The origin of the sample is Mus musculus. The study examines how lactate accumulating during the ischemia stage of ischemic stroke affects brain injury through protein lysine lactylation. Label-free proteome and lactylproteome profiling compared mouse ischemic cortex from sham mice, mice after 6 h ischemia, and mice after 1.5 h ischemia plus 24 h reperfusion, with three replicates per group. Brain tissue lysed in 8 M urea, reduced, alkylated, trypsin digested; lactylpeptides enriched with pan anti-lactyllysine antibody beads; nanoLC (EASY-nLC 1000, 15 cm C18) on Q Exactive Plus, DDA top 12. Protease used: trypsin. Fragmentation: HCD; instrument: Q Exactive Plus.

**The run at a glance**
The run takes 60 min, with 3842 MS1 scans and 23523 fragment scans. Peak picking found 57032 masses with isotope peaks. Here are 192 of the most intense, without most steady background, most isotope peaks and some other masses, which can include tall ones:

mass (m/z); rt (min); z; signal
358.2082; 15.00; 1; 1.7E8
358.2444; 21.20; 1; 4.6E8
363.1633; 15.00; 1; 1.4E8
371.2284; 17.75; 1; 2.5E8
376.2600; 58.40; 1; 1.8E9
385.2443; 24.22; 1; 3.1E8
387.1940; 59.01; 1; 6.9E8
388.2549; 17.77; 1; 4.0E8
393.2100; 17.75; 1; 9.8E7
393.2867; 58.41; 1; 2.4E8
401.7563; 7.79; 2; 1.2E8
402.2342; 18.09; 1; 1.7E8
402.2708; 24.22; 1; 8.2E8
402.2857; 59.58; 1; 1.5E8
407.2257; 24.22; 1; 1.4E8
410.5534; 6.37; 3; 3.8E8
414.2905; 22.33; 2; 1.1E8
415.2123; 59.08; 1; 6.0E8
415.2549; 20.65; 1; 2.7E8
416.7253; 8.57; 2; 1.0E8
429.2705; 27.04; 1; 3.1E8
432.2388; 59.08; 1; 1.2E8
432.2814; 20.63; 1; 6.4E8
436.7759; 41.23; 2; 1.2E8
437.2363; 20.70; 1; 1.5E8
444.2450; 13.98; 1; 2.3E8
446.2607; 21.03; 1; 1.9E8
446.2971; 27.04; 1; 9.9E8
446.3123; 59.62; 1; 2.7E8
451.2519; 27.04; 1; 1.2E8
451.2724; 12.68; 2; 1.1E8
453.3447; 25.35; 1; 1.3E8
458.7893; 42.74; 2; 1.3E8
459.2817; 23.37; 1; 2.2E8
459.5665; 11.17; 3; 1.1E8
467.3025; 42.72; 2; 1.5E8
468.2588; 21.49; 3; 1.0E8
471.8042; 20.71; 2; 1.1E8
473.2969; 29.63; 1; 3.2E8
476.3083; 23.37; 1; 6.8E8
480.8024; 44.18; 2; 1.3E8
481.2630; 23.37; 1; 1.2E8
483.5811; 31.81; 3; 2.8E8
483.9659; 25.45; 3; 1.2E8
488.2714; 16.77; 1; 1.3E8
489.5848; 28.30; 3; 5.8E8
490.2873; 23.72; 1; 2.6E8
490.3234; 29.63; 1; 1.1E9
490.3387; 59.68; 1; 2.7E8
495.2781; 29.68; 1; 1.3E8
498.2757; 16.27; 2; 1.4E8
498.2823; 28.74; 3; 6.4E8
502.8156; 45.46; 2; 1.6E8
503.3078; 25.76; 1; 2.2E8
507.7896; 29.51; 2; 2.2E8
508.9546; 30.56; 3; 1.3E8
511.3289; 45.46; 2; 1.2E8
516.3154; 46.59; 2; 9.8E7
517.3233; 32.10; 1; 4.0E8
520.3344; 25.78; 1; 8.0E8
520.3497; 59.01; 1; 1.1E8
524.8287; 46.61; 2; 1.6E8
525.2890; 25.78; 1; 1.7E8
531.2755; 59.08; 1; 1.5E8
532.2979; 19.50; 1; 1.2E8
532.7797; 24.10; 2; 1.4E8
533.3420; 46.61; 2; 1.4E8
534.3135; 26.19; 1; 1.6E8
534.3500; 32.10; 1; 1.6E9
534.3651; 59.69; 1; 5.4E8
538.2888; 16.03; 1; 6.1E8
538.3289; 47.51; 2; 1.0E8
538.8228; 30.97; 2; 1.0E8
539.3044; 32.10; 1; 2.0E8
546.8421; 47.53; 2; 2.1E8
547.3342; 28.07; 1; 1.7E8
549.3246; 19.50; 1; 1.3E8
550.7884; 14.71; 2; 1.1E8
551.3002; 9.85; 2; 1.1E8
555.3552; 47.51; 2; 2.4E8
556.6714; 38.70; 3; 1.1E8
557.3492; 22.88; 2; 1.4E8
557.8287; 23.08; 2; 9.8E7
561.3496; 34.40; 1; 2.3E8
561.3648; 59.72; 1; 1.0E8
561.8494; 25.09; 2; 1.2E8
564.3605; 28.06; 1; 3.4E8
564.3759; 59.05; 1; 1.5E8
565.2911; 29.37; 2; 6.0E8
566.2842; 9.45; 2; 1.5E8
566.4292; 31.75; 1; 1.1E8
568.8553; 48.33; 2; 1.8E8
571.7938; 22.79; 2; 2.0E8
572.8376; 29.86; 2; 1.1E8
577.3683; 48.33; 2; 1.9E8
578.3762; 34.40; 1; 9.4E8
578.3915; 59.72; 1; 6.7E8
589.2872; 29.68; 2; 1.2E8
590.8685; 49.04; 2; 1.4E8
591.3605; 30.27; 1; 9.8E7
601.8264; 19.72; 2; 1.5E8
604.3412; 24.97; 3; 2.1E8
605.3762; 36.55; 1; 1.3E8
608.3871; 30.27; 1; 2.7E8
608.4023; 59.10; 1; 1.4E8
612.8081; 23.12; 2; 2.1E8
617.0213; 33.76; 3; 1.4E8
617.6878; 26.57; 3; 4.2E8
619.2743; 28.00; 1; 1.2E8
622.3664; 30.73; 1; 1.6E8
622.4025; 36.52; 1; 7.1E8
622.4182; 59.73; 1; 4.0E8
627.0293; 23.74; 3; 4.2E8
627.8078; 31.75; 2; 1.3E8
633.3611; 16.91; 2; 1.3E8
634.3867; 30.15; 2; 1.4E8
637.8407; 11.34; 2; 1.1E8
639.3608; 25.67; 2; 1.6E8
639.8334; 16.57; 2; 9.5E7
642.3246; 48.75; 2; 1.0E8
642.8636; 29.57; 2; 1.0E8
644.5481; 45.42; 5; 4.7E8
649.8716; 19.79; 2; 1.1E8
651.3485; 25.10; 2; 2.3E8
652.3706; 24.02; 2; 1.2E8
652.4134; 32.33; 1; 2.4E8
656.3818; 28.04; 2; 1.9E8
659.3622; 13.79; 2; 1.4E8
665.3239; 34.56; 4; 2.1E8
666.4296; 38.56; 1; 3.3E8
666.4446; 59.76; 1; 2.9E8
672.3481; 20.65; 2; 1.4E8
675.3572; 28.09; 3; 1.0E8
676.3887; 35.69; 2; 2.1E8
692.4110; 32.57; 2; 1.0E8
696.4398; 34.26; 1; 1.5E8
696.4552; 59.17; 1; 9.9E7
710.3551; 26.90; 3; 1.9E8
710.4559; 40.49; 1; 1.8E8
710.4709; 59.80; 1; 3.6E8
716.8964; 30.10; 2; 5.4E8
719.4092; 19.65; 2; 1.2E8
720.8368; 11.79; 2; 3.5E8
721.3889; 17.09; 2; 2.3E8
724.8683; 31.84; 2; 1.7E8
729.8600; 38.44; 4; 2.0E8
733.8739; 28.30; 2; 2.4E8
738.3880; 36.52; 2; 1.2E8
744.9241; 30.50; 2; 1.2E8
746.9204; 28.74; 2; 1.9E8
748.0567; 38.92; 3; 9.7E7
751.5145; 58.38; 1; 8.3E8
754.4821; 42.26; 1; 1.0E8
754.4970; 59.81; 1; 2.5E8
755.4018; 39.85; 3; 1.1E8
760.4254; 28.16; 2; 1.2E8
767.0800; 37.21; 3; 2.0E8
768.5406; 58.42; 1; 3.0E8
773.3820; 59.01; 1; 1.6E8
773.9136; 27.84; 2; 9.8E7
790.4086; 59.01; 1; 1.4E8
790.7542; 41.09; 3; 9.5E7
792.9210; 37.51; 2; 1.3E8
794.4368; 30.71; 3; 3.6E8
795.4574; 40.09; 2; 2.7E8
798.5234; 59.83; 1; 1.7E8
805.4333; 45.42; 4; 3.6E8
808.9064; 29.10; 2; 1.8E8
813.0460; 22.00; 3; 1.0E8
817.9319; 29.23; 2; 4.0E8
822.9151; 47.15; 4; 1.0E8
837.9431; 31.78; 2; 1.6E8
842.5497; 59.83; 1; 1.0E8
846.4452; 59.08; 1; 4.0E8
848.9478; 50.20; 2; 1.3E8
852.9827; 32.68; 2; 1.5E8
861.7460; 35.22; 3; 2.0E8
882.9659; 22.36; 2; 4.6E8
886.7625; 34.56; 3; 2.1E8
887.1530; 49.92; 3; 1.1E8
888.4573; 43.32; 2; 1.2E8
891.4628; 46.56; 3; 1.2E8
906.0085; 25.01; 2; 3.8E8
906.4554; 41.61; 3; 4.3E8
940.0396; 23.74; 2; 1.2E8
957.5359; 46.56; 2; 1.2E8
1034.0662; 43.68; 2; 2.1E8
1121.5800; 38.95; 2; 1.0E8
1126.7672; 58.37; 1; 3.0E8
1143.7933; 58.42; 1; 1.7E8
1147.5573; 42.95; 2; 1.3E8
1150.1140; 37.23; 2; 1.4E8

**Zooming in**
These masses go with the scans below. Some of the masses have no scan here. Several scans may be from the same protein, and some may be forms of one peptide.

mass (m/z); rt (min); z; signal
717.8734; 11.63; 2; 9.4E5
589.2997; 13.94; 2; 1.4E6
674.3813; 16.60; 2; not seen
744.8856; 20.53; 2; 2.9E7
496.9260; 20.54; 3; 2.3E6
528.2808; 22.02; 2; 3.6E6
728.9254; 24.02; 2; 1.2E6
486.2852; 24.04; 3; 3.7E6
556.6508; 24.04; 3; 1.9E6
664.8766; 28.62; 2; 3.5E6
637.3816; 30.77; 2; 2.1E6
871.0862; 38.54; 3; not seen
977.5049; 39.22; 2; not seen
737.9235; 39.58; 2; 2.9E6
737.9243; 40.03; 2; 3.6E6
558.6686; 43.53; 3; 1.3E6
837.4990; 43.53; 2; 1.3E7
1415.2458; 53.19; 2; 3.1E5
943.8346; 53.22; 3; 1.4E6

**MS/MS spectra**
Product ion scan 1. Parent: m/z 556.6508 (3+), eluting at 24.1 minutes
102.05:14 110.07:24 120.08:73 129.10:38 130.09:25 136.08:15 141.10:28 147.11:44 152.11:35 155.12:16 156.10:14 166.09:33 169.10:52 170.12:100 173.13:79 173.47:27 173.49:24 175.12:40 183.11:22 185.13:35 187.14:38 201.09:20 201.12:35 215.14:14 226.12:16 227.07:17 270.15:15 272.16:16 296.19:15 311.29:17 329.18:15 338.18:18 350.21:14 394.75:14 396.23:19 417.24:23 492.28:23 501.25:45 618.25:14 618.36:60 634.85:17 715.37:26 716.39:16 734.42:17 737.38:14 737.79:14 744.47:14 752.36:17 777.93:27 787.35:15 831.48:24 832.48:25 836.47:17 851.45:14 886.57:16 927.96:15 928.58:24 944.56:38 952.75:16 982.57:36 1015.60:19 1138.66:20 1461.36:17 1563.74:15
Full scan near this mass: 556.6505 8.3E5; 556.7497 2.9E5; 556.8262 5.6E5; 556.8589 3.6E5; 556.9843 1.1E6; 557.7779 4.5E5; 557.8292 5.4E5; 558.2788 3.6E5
Match: LSSLEGVHTK(+86.04)LGNVK, 85%
Peak identities: 147.11 is y1; 417.24 is y4; 744.47 is y6; 982.57 is y8; 1138.66 is y10; 734.42 is y13²⁺; 777.93 is y14²⁺; 201.12 is b2; 129.10 is y1-H2O; 130.09 is y1-NH3; 183.11 is b2-H2O; 270.15 is b3-H2O; 173.13 is a2; 338.18 is int(VHT); 102.05 is imm. E; 110.07 is imm. H

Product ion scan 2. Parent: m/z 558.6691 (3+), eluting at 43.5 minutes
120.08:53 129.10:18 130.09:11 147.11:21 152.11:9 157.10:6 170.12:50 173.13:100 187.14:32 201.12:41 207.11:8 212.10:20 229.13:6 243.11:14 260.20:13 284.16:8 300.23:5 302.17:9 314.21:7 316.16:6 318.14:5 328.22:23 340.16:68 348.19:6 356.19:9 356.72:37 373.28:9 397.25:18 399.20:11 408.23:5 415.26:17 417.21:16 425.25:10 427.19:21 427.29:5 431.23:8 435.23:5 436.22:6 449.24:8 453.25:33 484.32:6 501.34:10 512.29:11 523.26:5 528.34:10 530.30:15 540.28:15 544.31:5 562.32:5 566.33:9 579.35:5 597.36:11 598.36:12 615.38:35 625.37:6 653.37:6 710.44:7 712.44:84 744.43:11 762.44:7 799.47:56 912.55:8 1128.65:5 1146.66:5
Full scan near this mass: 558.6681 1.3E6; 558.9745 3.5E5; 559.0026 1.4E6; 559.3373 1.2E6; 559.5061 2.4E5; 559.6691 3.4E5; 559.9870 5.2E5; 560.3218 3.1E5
Match: TVLK(+86.04)SFLSPNQILK, 90%
Peak identities: 147.11 is y1; 260.20 is y2; 373.28 is y3; 187.14 is y3²⁺; 501.34 is y4; 712.44 is y6; 356.72 is y6²⁺; 799.47 is y7; 912.55 is y8; 1146.66 is y10; 201.12 is b2; 314.21 is b3; 528.34 is b4; 762.44 is b6; 129.10 is y1-H2O; 130.09 is y1-NH3; 598.36 is y5-NH3; 1128.65 is y10-H2O; 597.36 is b5-H2O; 744.43 is b6-H2O; 173.13 is a2; 212.10 is int(PN); 243.11 is int(NQ); 284.16 is int(K(+86.04)S-H2O); 300.23 is int(LK(+86.04)-CO); 302.17 is int(K(+86.04)S); 328.22 is int(LK(+86.04)); 340.16 is int(PNQ); 348.19 is int(SFL); 356.19 is int(NQI); 397.25 is int(LK(+86.04)S-H2O); 415.26 is int(LK(+86.04)S); 427.19 is int(SPNQ); 427.29 is int(VLK(+86.04)); 431.23 is int(K(+86.04)SF-H2O); 435.23 is int(SFLS); 449.24 is int(K(+86.04)SF); 453.25 is int(PNQI); 562.32 is int(LK(+86.04)SF); 566.33 is int(PNQIL); 120.08 is imm. F

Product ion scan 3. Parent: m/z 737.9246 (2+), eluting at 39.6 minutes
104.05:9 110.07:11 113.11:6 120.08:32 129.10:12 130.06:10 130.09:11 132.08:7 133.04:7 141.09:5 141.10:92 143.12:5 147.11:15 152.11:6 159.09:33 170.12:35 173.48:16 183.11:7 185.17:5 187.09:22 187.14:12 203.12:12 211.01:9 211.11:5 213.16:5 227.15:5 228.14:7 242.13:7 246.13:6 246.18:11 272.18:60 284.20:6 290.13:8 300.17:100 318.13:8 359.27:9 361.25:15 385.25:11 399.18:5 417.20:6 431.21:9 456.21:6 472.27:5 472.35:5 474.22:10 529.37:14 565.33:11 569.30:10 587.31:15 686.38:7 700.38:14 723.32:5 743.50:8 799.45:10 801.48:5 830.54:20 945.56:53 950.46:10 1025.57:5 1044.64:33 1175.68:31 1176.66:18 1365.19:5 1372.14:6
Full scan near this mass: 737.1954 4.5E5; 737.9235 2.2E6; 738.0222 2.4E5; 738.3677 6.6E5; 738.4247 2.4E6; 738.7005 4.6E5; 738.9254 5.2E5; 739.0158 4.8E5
Match: IWMVDSK(+86.04)GLIVK, 90%
Peak identities: 147.11 is y1; 246.18 is y2; 359.27 is y3; 472.35 is y4; 529.37 is y5; 743.50 is y6; 830.54 is y7; 945.56 is y8; 1044.64 is y9; 1175.68 is y10; 300.17 is b2; 431.21 is b3; 129.10 is y1-H2O; 130.09 is y1-NH3; 272.18 is a2; 185.17 is int(IV-CO); 213.16 is int(IV); 284.20 is int(GLI); 290.13 is int(WM-CO); 318.13 is int(WM); 385.25 is int(K(+86.04)GL); 417.20 is int(DSK(+86.04)); 472.27 is int(SK(+86.04)GL); 474.22 is int(DSK(+86.04)G); 104.05 is imm. M; 159.09 is imm. W

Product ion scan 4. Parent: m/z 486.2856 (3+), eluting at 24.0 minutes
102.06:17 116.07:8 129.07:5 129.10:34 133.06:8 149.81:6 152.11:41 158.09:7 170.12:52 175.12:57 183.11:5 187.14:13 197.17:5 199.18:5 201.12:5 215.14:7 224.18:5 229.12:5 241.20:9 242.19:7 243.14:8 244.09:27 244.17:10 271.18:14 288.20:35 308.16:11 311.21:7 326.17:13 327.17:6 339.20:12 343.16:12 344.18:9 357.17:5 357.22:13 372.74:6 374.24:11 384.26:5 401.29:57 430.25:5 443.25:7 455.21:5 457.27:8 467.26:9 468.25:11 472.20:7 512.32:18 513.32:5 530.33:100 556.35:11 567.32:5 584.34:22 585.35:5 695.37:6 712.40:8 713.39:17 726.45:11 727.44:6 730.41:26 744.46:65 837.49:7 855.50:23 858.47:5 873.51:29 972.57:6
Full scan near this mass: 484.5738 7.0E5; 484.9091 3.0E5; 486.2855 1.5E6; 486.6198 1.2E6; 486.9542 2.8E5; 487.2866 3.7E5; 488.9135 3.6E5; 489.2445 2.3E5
Match: KLDQVEK(+86.04)ELLR, 90%
Peak identities: 175.12 is y1; 288.20 is y2; 401.29 is y3; 530.33 is y4; 744.46 is y5; 372.74 is y5²⁺; 873.51 is y6; 972.57 is y7; 242.19 is b2; 584.34 is b5; 713.39 is b6; 158.09 is y1-NH3; 271.18 is y2-NH3; 384.26 is y3-NH3; 512.32 is y4-H2O; 726.45 is y5-H2O; 727.44 is y5-NH3; 855.50 is y6-H2O; 224.18 is b2-H2O; 339.20 is b3-H2O; 467.26 is b4-H2O; 468.25 is b4-NH3; 567.32 is b5-NH3; 695.37 is b6-H2O; 556.35 is a5; 201.12 is int(LD-CO); 215.14 is int(EL-CO); 229.12 is int(LD); 243.14 is int(EL); 244.09 is int(DQ); 326.17 is int(EK(+86.04)-H2O); 343.16 is int(DQV); 344.18 is int(EK(+86.04)); 443.25 is int(VEK(+86.04)); 472.20 is int(DQVE); 102.06 is imm. E

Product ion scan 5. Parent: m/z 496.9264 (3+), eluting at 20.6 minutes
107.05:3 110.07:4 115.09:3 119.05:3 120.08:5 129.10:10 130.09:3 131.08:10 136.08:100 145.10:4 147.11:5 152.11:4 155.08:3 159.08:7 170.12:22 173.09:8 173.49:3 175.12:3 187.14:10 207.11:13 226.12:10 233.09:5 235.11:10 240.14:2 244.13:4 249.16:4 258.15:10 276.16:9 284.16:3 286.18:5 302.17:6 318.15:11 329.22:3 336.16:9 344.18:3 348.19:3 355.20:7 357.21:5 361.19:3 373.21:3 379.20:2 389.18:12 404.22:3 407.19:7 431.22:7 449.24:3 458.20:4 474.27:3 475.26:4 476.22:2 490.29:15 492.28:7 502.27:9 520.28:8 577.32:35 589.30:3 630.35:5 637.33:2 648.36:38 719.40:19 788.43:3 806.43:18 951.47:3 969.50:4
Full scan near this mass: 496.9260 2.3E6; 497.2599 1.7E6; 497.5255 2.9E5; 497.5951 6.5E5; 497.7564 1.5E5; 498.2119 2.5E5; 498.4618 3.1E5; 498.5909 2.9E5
Match: YATALYSAASK(+86.04)EK, 90%
Peak identities: 147.11 is y1; 276.16 is y2; 490.29 is y3; 577.32 is y4; 648.36 is y5; 719.40 is y6; 806.43 is y7; 235.11 is b2; 336.16 is b3; 407.19 is b4; 520.28 is b5; 129.10 is y1-H2O; 130.09 is y1-NH3; 258.15 is y2-H2O; 630.35 is y5-H2O; 318.15 is b3-H2O; 389.18 is b4-H2O; 502.27 is b5-H2O; 207.11 is a2; 379.20 is a4; 492.28 is a5; 131.08 is int(SA-CO); 145.10 is int(AT-CO); 155.08 is int(AT-H2O); 159.08 is int(SA); 173.09 is int(AT); 226.12 is int(ATA-H2O); 244.13 is int(ATA); 284.16 is int(SK(+86.04)-H2O); 286.18 is int(TAL); 302.17 is int(SK(+86.04)); 344.18 is int(K(+86.04)E); 348.19 is int(ALY); 355.20 is int(ASK(+86.04)-H2O); 357.21 is int(ATAL); 373.21 is int(ASK(+86.04)); 431.22 is int(SK(+86.04)E); 449.24 is int(TALY); 136.08 is imm. Y

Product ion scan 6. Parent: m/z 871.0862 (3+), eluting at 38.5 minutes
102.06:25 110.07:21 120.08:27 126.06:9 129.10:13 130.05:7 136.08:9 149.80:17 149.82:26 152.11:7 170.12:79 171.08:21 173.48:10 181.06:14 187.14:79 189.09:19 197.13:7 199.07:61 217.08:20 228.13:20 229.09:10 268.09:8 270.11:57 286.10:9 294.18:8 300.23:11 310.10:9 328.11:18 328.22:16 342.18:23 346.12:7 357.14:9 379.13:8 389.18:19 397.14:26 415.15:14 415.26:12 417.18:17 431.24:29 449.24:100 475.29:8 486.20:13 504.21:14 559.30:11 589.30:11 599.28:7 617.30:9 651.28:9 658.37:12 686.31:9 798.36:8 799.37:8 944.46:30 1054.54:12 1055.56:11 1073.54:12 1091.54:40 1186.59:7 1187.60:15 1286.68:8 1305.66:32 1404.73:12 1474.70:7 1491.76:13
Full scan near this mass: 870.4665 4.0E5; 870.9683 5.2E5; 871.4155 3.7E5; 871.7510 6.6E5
Match: ESESAPGDFSLSVK(+86.04)FGNDVQHFK, 90%
Peak identities: 294.18 is y2; 431.24 is y3; 559.30 is y4; 658.37 is y5; 944.46 is y8; 1091.54 is y9; 1305.66 is y10; 1404.73 is y11; 1491.76 is y12; 1054.54 is y18²⁺; 217.08 is b2; 346.12 is b3; 129.10 is y1-H2O; 199.07 is b2-H2O; 328.11 is b3-H2O; 415.15 is b4-H2O; 102.06 is a1; 189.09 is a2; 270.11 is int(PGD); 417.18 is int(PGDF); 504.21 is int(PGDFS); 617.30 is int(PGDFSL); 110.07 is imm. H; 120.08 is imm. F

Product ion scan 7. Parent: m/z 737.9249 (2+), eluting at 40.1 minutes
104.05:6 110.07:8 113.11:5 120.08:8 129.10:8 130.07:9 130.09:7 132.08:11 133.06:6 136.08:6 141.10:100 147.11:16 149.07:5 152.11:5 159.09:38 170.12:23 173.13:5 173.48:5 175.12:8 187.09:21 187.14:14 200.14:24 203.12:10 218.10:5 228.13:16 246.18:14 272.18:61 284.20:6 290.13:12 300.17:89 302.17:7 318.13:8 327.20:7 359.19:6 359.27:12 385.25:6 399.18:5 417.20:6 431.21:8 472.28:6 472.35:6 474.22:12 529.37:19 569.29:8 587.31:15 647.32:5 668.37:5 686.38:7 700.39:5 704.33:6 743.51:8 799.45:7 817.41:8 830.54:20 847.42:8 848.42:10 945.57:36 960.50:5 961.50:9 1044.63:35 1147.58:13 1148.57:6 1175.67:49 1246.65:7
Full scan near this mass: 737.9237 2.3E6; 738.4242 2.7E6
Same precursor as scan 3. The peaks in common include that scan's y3, y4, y5, y6, y7, y8, y9 and y10.
Match: IWMVDSK(+86.04)GLIVK, 90%
Peak identities: 147.11 is y1; 246.18 is y2; 359.27 is y3; 472.35 is y4; 529.37 is y5; 743.51 is y6; 830.54 is y7; 945.57 is y8; 1044.63 is y9; 1175.67 is y10; 300.17 is b2; 431.21 is b3; 129.10 is y1-H2O; 130.09 is y1-NH3; 272.18 is a2; 284.20 is int(GLI); 290.13 is int(WM-CO); 302.17 is int(SK(+86.04)); 318.13 is int(WM); 359.19 is int(SK(+86.04)G); 385.25 is int(K(+86.04)GL); 417.20 is int(WMV); 472.28 is int(SK(+86.04)GL); 474.22 is int(DSK(+86.04)G); 104.05 is imm. M; 159.09 is imm. W

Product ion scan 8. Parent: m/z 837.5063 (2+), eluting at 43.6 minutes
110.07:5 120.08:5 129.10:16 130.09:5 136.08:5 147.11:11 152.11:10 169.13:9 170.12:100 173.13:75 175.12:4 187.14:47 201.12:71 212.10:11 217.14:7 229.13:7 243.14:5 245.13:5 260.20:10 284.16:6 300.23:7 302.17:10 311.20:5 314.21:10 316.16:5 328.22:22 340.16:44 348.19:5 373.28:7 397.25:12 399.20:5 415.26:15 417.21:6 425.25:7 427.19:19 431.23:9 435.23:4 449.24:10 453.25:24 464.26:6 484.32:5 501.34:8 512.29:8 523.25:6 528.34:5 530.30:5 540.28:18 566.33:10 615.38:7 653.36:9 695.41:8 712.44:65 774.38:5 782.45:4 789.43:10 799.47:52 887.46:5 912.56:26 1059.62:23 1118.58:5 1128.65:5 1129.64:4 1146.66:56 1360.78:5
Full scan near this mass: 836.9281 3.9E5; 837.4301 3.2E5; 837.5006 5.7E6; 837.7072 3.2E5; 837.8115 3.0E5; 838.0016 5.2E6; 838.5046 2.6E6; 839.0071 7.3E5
Same neutral mass as scan 2, at another charge and at about the same time. Shared peaks include scan 2's y1, y2, y3, y4, y6, y7, y8 and y10.
Match: TVLK(+86.04)SFLSPNQILK, 90%
Peak identities: 147.11 is y1; 260.20 is y2; 373.28 is y3; 501.34 is y4; 712.44 is y6; 799.47 is y7; 912.56 is y8; 1146.66 is y10; 1360.78 is y11; 201.12 is b2; 314.21 is b3; 528.34 is b4; 129.10 is y1-H2O; 130.09 is y1-NH3; 484.32 is y4-NH3; 695.41 is y6-NH3; 782.45 is y7-NH3; 1128.65 is y10-H2O; 1129.64 is y10-NH3; 173.13 is a2; 212.10 is int(PN); 284.16 is int(K(+86.04)S-H2O); 300.23 is int(LK(+86.04)-CO); 302.17 is int(K(+86.04)S); 328.22 is int(LK(+86.04)); 340.16 is int(PNQ); 348.19 is int(SFL); 397.25 is int(LK(+86.04)S-H2O); 415.26 is int(LK(+86.04)S); 427.19 is int(SPNQ); 431.23 is int(K(+86.04)SF-H2O); 435.23 is int(SFLS); 449.24 is int(K(+86.04)SF); 453.25 is int(PNQI); 566.33 is int(PNQIL); 120.08 is imm. F

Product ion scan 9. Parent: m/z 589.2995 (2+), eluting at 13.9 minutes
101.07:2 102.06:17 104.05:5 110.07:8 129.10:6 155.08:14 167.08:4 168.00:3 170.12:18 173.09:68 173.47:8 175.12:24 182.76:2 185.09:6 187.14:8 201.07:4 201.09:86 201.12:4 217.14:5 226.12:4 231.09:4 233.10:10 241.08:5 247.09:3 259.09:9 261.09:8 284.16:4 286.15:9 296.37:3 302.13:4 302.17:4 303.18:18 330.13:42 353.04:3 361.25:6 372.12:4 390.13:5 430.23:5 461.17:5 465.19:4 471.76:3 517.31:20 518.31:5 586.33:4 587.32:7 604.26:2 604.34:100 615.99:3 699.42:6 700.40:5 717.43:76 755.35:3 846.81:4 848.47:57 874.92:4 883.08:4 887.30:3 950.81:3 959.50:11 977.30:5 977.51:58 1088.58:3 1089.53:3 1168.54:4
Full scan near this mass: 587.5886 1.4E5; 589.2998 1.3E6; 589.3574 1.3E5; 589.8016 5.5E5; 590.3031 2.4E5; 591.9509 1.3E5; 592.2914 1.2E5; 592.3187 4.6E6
Match: AEEMLSK(+86.04)QR, 90%
Peak identities: 175.12 is y1; 303.18 is y2; 517.31 is y3; 604.34 is y4; 717.43 is y5; 848.47 is y6; 977.51 is y7; 201.09 is b2; 330.13 is b3; 461.17 is b4; 286.15 is y2-NH3; 587.32 is y4-NH3; 699.42 is y5-H2O; 700.40 is y5-NH3; 959.50 is y7-H2O; 1089.53 is y8-NH3; 173.09 is a2; 302.13 is a3; 201.12 is int(LS); 233.10 is int(EM-CO); 241.08 is int(EE-H2O); 259.09 is int(EE); 261.09 is int(EM); 302.17 is int(SK(+86.04)); 372.12 is int(EEM-H2O); 390.13 is int(EEM); 430.23 is int(SK(+86.04)Q); 101.07 is imm. Q; 102.06 is imm. E; 104.05 is imm. M

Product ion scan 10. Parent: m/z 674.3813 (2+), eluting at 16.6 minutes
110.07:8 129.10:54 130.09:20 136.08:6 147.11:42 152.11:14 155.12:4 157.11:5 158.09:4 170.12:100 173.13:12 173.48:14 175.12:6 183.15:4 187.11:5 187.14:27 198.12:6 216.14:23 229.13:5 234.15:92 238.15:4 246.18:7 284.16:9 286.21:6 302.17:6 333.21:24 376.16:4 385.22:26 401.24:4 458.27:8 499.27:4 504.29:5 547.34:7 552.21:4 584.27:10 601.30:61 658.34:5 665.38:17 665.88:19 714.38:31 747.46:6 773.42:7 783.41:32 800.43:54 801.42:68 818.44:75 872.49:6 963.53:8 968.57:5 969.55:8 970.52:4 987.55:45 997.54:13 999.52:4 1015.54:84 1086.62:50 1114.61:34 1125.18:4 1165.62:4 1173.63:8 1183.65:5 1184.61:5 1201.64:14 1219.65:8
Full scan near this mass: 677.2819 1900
Match: RIDTDLSK(+86.04)VSK, 90%
Peak identities: 147.11 is y1; 234.15 is y2; 333.21 is y3; 547.34 is y4; 747.46 is y6; 963.53 is y8; 385.22 is b3; 601.30 is b5; 714.38 is b6; 801.42 is b7; 1015.54 is b8; 1114.61 is b9; 1201.64 is b10; 129.10 is y1-H2O; 130.09 is y1-NH3; 216.14 is y2-H2O; 1173.63 is y10-H2O; 584.27 is b5-NH3; 783.41 is b7-H2O; 997.54 is b8-H2O; 499.27 is b8-H2O²⁺; 1184.61 is b10-NH3; 773.42 is a7; 987.55 is a8; 1086.62 is a9; 665.38 is precursor-H2O²⁺; 187.11 is int(VS); 284.16 is int(SK(+86.04)-H2O); 302.17 is int(SK(+86.04)); 401.24 is int(SK(+86.04)V); 665.88 is precursor-H2O²⁺+i

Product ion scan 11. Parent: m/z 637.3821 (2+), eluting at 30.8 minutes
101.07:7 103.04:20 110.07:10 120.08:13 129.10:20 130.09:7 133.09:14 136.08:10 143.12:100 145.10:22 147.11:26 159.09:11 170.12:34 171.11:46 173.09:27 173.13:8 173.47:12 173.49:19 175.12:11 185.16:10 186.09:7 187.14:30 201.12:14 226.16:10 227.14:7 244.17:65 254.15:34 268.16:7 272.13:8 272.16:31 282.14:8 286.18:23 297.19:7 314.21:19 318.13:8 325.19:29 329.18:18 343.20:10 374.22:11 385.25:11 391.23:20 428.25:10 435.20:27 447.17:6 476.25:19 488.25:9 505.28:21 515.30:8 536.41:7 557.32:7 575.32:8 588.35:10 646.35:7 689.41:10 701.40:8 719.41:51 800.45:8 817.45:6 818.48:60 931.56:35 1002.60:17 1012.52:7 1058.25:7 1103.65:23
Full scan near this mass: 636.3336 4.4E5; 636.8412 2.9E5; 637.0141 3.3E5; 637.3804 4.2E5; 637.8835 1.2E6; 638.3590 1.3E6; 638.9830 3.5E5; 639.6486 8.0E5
Match: AVTALVK(+86.04)NFPK, 90%
Peak identities: 147.11 is y1; 244.17 is y2; 391.23 is y3; 505.28 is y4; 719.41 is y5; 818.48 is y6; 931.56 is y7; 1002.60 is y8; 1103.65 is y9; 171.11 is b2; 272.16 is b3; 343.20 is b4; 385.25 is b7²⁺; 129.10 is y1-H2O; 130.09 is y1-NH3; 226.16 is y2-H2O; 227.14 is y2-NH3; 488.25 is y4-NH3; 254.15 is b3-H2O; 325.19 is b4-H2O; 143.12 is a2; 145.10 is int(TA-CO); 173.09 is int(TA); 173.13 is int(VT-CO); 201.12 is int(VT); 268.16 is int(TAL-H2O); 286.18 is int(TAL); 314.21 is int(VK(+86.04)); 329.18 is int(K(+86.04)N); 428.25 is int(VK(+86.04)N); 476.25 is int(K(+86.04)NF); 575.32 is int(VK(+86.04)NF); 120.08 is imm. F

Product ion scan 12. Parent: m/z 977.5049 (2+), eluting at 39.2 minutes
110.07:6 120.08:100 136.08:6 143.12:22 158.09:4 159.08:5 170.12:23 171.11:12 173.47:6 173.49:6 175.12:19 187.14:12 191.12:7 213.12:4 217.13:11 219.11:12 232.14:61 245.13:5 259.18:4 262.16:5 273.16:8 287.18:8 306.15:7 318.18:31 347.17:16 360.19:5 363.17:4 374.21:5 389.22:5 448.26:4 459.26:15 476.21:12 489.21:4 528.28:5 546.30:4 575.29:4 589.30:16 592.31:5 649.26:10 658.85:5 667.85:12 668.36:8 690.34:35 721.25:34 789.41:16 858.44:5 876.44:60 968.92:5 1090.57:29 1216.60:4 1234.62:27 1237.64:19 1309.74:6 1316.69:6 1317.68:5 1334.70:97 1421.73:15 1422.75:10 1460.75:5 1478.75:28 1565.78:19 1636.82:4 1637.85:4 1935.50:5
Match: GIFASGSPFK(+86.04)SVTLEDGR, 90%
Peak identities: 175.12 is y1; 232.14 is y2; 347.17 is y3; 476.21 is y4; 589.30 is y5; 690.34 is y6; 789.41 is y7; 876.44 is y8; 1090.57 is y9; 1237.64 is y10; 1334.70 is y11; 667.85 is y11²⁺; 1421.73 is y12; 1478.75 is y13; 1565.78 is y14; 1636.82 is y15; 171.11 is b2; 318.18 is b3; 389.22 is b4; 158.09 is y1-NH3; 858.44 is y8-H2O; 1316.69 is y11-H2O; 1317.68 is y11-NH3; 658.85 is y11-H2O²⁺; 143.12 is a2; 159.08 is int(AS); 191.12 is int(FA-CO); 217.13 is int(PF-CO); 219.11 is int(FA); 245.13 is int(PF); 306.15 is int(FAS); 363.17 is int(FASG); 459.26 is int(PFK(+86.04)); 546.30 is int(SPFK(+86.04)); 120.08 is imm. F

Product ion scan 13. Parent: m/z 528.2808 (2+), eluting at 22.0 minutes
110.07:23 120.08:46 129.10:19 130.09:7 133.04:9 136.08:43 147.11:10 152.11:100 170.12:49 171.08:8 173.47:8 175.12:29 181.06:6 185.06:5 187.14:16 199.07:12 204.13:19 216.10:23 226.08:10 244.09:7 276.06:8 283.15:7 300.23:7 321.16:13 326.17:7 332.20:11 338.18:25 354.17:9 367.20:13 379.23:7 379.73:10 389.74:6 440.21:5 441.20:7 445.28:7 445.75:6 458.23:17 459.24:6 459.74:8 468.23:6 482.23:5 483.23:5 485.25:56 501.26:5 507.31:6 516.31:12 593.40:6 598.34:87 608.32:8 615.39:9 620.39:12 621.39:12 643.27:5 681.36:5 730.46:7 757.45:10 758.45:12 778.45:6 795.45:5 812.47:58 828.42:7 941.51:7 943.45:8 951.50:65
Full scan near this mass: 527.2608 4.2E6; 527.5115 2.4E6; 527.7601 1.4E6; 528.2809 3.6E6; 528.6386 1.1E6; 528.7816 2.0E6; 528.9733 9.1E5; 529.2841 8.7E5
Match: NEK(+86.04)LFYR, 90%
Peak identities: 175.12 is y1; 338.18 is y2; 485.25 is y3; 598.34 is y4; 812.47 is y5; 941.51 is y6; 244.09 is b2; 458.23 is b3; 321.16 is y2-NH3; 468.23 is y3-NH3; 795.45 is y5-NH3; 226.08 is b2-H2O; 440.21 is b3-H2O; 441.20 is b3-NH3; 216.10 is a2; 120.08 is imm. F; 136.08 is imm. Y

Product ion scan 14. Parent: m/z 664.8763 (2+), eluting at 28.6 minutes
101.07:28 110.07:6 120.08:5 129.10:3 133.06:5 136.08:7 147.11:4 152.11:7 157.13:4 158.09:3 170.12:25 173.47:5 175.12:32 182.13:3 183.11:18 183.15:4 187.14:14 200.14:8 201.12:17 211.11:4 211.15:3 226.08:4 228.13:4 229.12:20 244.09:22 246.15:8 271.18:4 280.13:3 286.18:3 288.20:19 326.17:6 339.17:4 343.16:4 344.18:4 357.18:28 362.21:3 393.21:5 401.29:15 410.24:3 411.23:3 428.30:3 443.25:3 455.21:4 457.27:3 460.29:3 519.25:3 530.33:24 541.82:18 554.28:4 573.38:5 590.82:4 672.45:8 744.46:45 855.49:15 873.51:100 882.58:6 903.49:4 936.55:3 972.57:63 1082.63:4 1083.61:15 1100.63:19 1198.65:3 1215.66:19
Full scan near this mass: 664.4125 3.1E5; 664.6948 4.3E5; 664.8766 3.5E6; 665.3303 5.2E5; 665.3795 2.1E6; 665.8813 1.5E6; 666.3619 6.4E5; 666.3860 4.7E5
Against scan 4, this peptide measures about 128.10 Da lighter. The peaks in common include that scan's y1, y2, y3, y4, y5, y6 and y7.
Match: LDQVEK(+86.04)ELLR, 90%
Peak identities: 175.12 is y1; 288.20 is y2; 401.29 is y3; 530.33 is y4; 744.46 is y5; 873.51 is y6; 972.57 is y7; 1100.63 is y8; 1215.66 is y9; 229.12 is b2; 357.18 is b3; 158.09 is y1-NH3; 271.18 is y2-NH3; 855.49 is y6-H2O; 1082.63 is y8-H2O; 1083.61 is y8-NH3; 541.82 is y8-H2O²⁺; 211.11 is b2-H2O; 339.17 is b3-H2O; 201.12 is a2; 200.14 is int(QV-CO); 228.13 is int(QV); 244.09 is int(DQ); 326.17 is int(EK(+86.04)-H2O); 343.16 is int(DQV); 344.18 is int(EK(+86.04)); 443.25 is int(VEK(+86.04)); 101.07 is imm. Q

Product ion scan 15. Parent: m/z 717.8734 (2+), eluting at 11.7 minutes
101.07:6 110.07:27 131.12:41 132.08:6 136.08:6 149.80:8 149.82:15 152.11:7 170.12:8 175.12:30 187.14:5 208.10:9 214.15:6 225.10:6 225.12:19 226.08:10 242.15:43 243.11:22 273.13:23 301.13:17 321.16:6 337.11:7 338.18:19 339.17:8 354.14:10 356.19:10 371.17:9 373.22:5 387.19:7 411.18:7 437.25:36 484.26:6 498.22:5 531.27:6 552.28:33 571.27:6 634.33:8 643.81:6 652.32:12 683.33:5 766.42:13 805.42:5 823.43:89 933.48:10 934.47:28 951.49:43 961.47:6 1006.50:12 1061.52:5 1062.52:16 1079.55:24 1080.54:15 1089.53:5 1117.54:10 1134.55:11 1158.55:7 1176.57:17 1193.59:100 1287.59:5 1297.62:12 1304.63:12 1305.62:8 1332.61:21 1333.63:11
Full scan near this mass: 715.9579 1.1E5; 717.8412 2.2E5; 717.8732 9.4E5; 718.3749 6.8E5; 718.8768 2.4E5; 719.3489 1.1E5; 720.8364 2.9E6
Match: LQNQQGK(+86.04)DVYR, 90%
Peak identities: 175.12 is y1; 338.18 is y2; 437.25 is y3; 552.28 is y4; 766.42 is y5; 823.43 is y6; 951.49 is y7; 1079.55 is y8; 1193.59 is y9; 242.15 is b2; 356.19 is b3; 484.26 is b4; 321.16 is y2-NH3; 805.42 is y6-H2O; 933.48 is y7-H2O; 934.47 is y7-NH3; 1062.52 is y8-NH3; 531.27 is y8-H2O²⁺; 1176.57 is y9-NH3; 1304.63 is y10-NH3; 225.12 is b2-NH3; 339.17 is b3-NH3; 1080.54 is b9-NH3; 214.15 is a2; 243.11 is int(QN); 371.17 is int(QNQ); 387.19 is int(GK(+86.04)D); 101.07 is imm. Q; 136.08 is imm. Y

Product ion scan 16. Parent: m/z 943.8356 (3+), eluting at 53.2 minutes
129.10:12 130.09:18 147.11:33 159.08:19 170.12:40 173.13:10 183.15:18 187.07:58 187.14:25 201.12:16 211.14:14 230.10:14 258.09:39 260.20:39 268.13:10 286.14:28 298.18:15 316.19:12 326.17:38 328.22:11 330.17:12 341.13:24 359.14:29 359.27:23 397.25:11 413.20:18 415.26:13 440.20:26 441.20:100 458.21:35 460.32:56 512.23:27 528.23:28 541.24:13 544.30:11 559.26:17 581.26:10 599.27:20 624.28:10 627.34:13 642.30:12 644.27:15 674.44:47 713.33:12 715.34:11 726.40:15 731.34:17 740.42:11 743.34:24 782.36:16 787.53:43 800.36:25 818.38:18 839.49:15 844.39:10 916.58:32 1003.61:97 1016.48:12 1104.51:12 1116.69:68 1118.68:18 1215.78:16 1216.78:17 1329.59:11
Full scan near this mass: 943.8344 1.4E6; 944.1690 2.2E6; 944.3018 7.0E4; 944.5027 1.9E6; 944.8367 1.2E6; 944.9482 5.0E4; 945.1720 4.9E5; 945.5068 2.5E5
Match: GEVPC(+57.02)TVTTASPLDDAVLSELK(+86.04)TVLK, 90%
Peak identities: 147.11 is y1; 260.20 is y2; 359.27 is y3; 460.32 is y4; 674.44 is y5; 787.53 is y6; 916.58 is y7; 1003.61 is y8; 1116.69 is y9; 1215.78 is y10; 187.07 is b2; 286.14 is b3; 644.27 is b6; 743.34 is b7; 844.39 is b8; 1016.48 is b10; 129.10 is y1-H2O; 130.09 is y1-NH3; 268.13 is b3-H2O; 159.08 is a2; 715.34 is a7; 173.13 is int(TV-CO); 183.15 is int(PL-CO); 201.12 is int(TV); 211.14 is int(PL); 230.10 is int(PC(+57.02)-CO); 258.09 is int(PC(+57.02)); 298.18 is int(SPL); 316.19 is int(K(+86.04)T); 326.17 is int(EVP); 328.22 is int(LK(+86.04)); 330.17 is int(LSE); 341.13 is int(PC(+57.02)T-H2O); 359.14 is int(PC(+57.02)T); 397.25 is int(K(+86.04)TV-H2O); 415.26 is int(K(+86.04)TV); 441.20 is int(PLDD); 458.21 is int(VPC(+57.02)T); 544.30 is int(SELK(+86.04)); 559.26 is int(PC(+57.02)TVT); 1216.78 is y10+i

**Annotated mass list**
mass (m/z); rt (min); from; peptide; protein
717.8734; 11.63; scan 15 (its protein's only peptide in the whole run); LQNQQGK(+86.04)DVYR; Slc25a18 (rests on one peptide)
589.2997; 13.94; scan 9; AEEMLSK(+86.04)QR; Grb2
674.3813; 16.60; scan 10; RIDTDLSK(+86.04)VSK; Sdhb
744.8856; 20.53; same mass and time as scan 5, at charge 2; YATALYSAASK(+86.04)EK; Atp5po
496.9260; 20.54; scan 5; YATALYSAASK(+86.04)EK; Atp5po
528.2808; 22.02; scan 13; NEK(+86.04)LFYR; Me3 (or a close relative)
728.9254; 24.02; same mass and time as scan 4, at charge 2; KLDQVEK(+86.04)ELLR; Atp5po
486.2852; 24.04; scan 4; KLDQVEK(+86.04)ELLR; Atp5po
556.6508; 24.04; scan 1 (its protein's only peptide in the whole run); LSSLEGVHTK(+86.04)LGNVK; Nisch (rests on one peptide)
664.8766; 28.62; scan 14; LDQVEK(+86.04)ELLR; Atp5po
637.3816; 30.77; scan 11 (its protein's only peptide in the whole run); AVTALVK(+86.04)NFPK; Ipo9 (rests on one peptide)
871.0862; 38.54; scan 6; ESESAPGDFSLSVK(+86.04)FGNDVQHFK; Grb2
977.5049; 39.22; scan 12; GIFASGSPFK(+86.04)SVTLEDGR; Me3
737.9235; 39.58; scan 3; IWMVDSK(+86.04)GLIVK; Me3
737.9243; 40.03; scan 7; IWMVDSK(+86.04)GLIVK; Me3
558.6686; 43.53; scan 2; TVLK(+86.04)SFLSPNQILK; Atp5po
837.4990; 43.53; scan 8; TVLK(+86.04)SFLSPNQILK; Atp5po
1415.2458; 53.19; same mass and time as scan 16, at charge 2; GEVPC(+57.02)TVTTASPLDDAVLSELK(+86.04)TVLK; Atp5po
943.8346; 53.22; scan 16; GEVPC(+57.02)TVTTASPLDDAVLSELK(+86.04)TVLK; Atp5po

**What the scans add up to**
- Scans 2, 4, 5, 8, 14 and 16: 5 peptides of ATP synthase peripheral stalk subunit OSCP, mitochondrial (Atp5po, Q9DB20). These scans cover residues 41-64 and 137-172 of its 213 residues.
- Scans 3, 7, 12 and 13: 3 peptides of NADP-dependent malic enzyme, mitochondrial (Me3, Q8BMF3). These scans cover residues 117-123, 366-377 and 463-480 of its 604 residues. 1 of the peptides could also come from a close relative.
- Scans 6 and 9: 2 peptides of Growth factor receptor-bound protein 2 (Grb2, Q60631). These scans cover residues 70-78 and 87-109 of its 217 residues.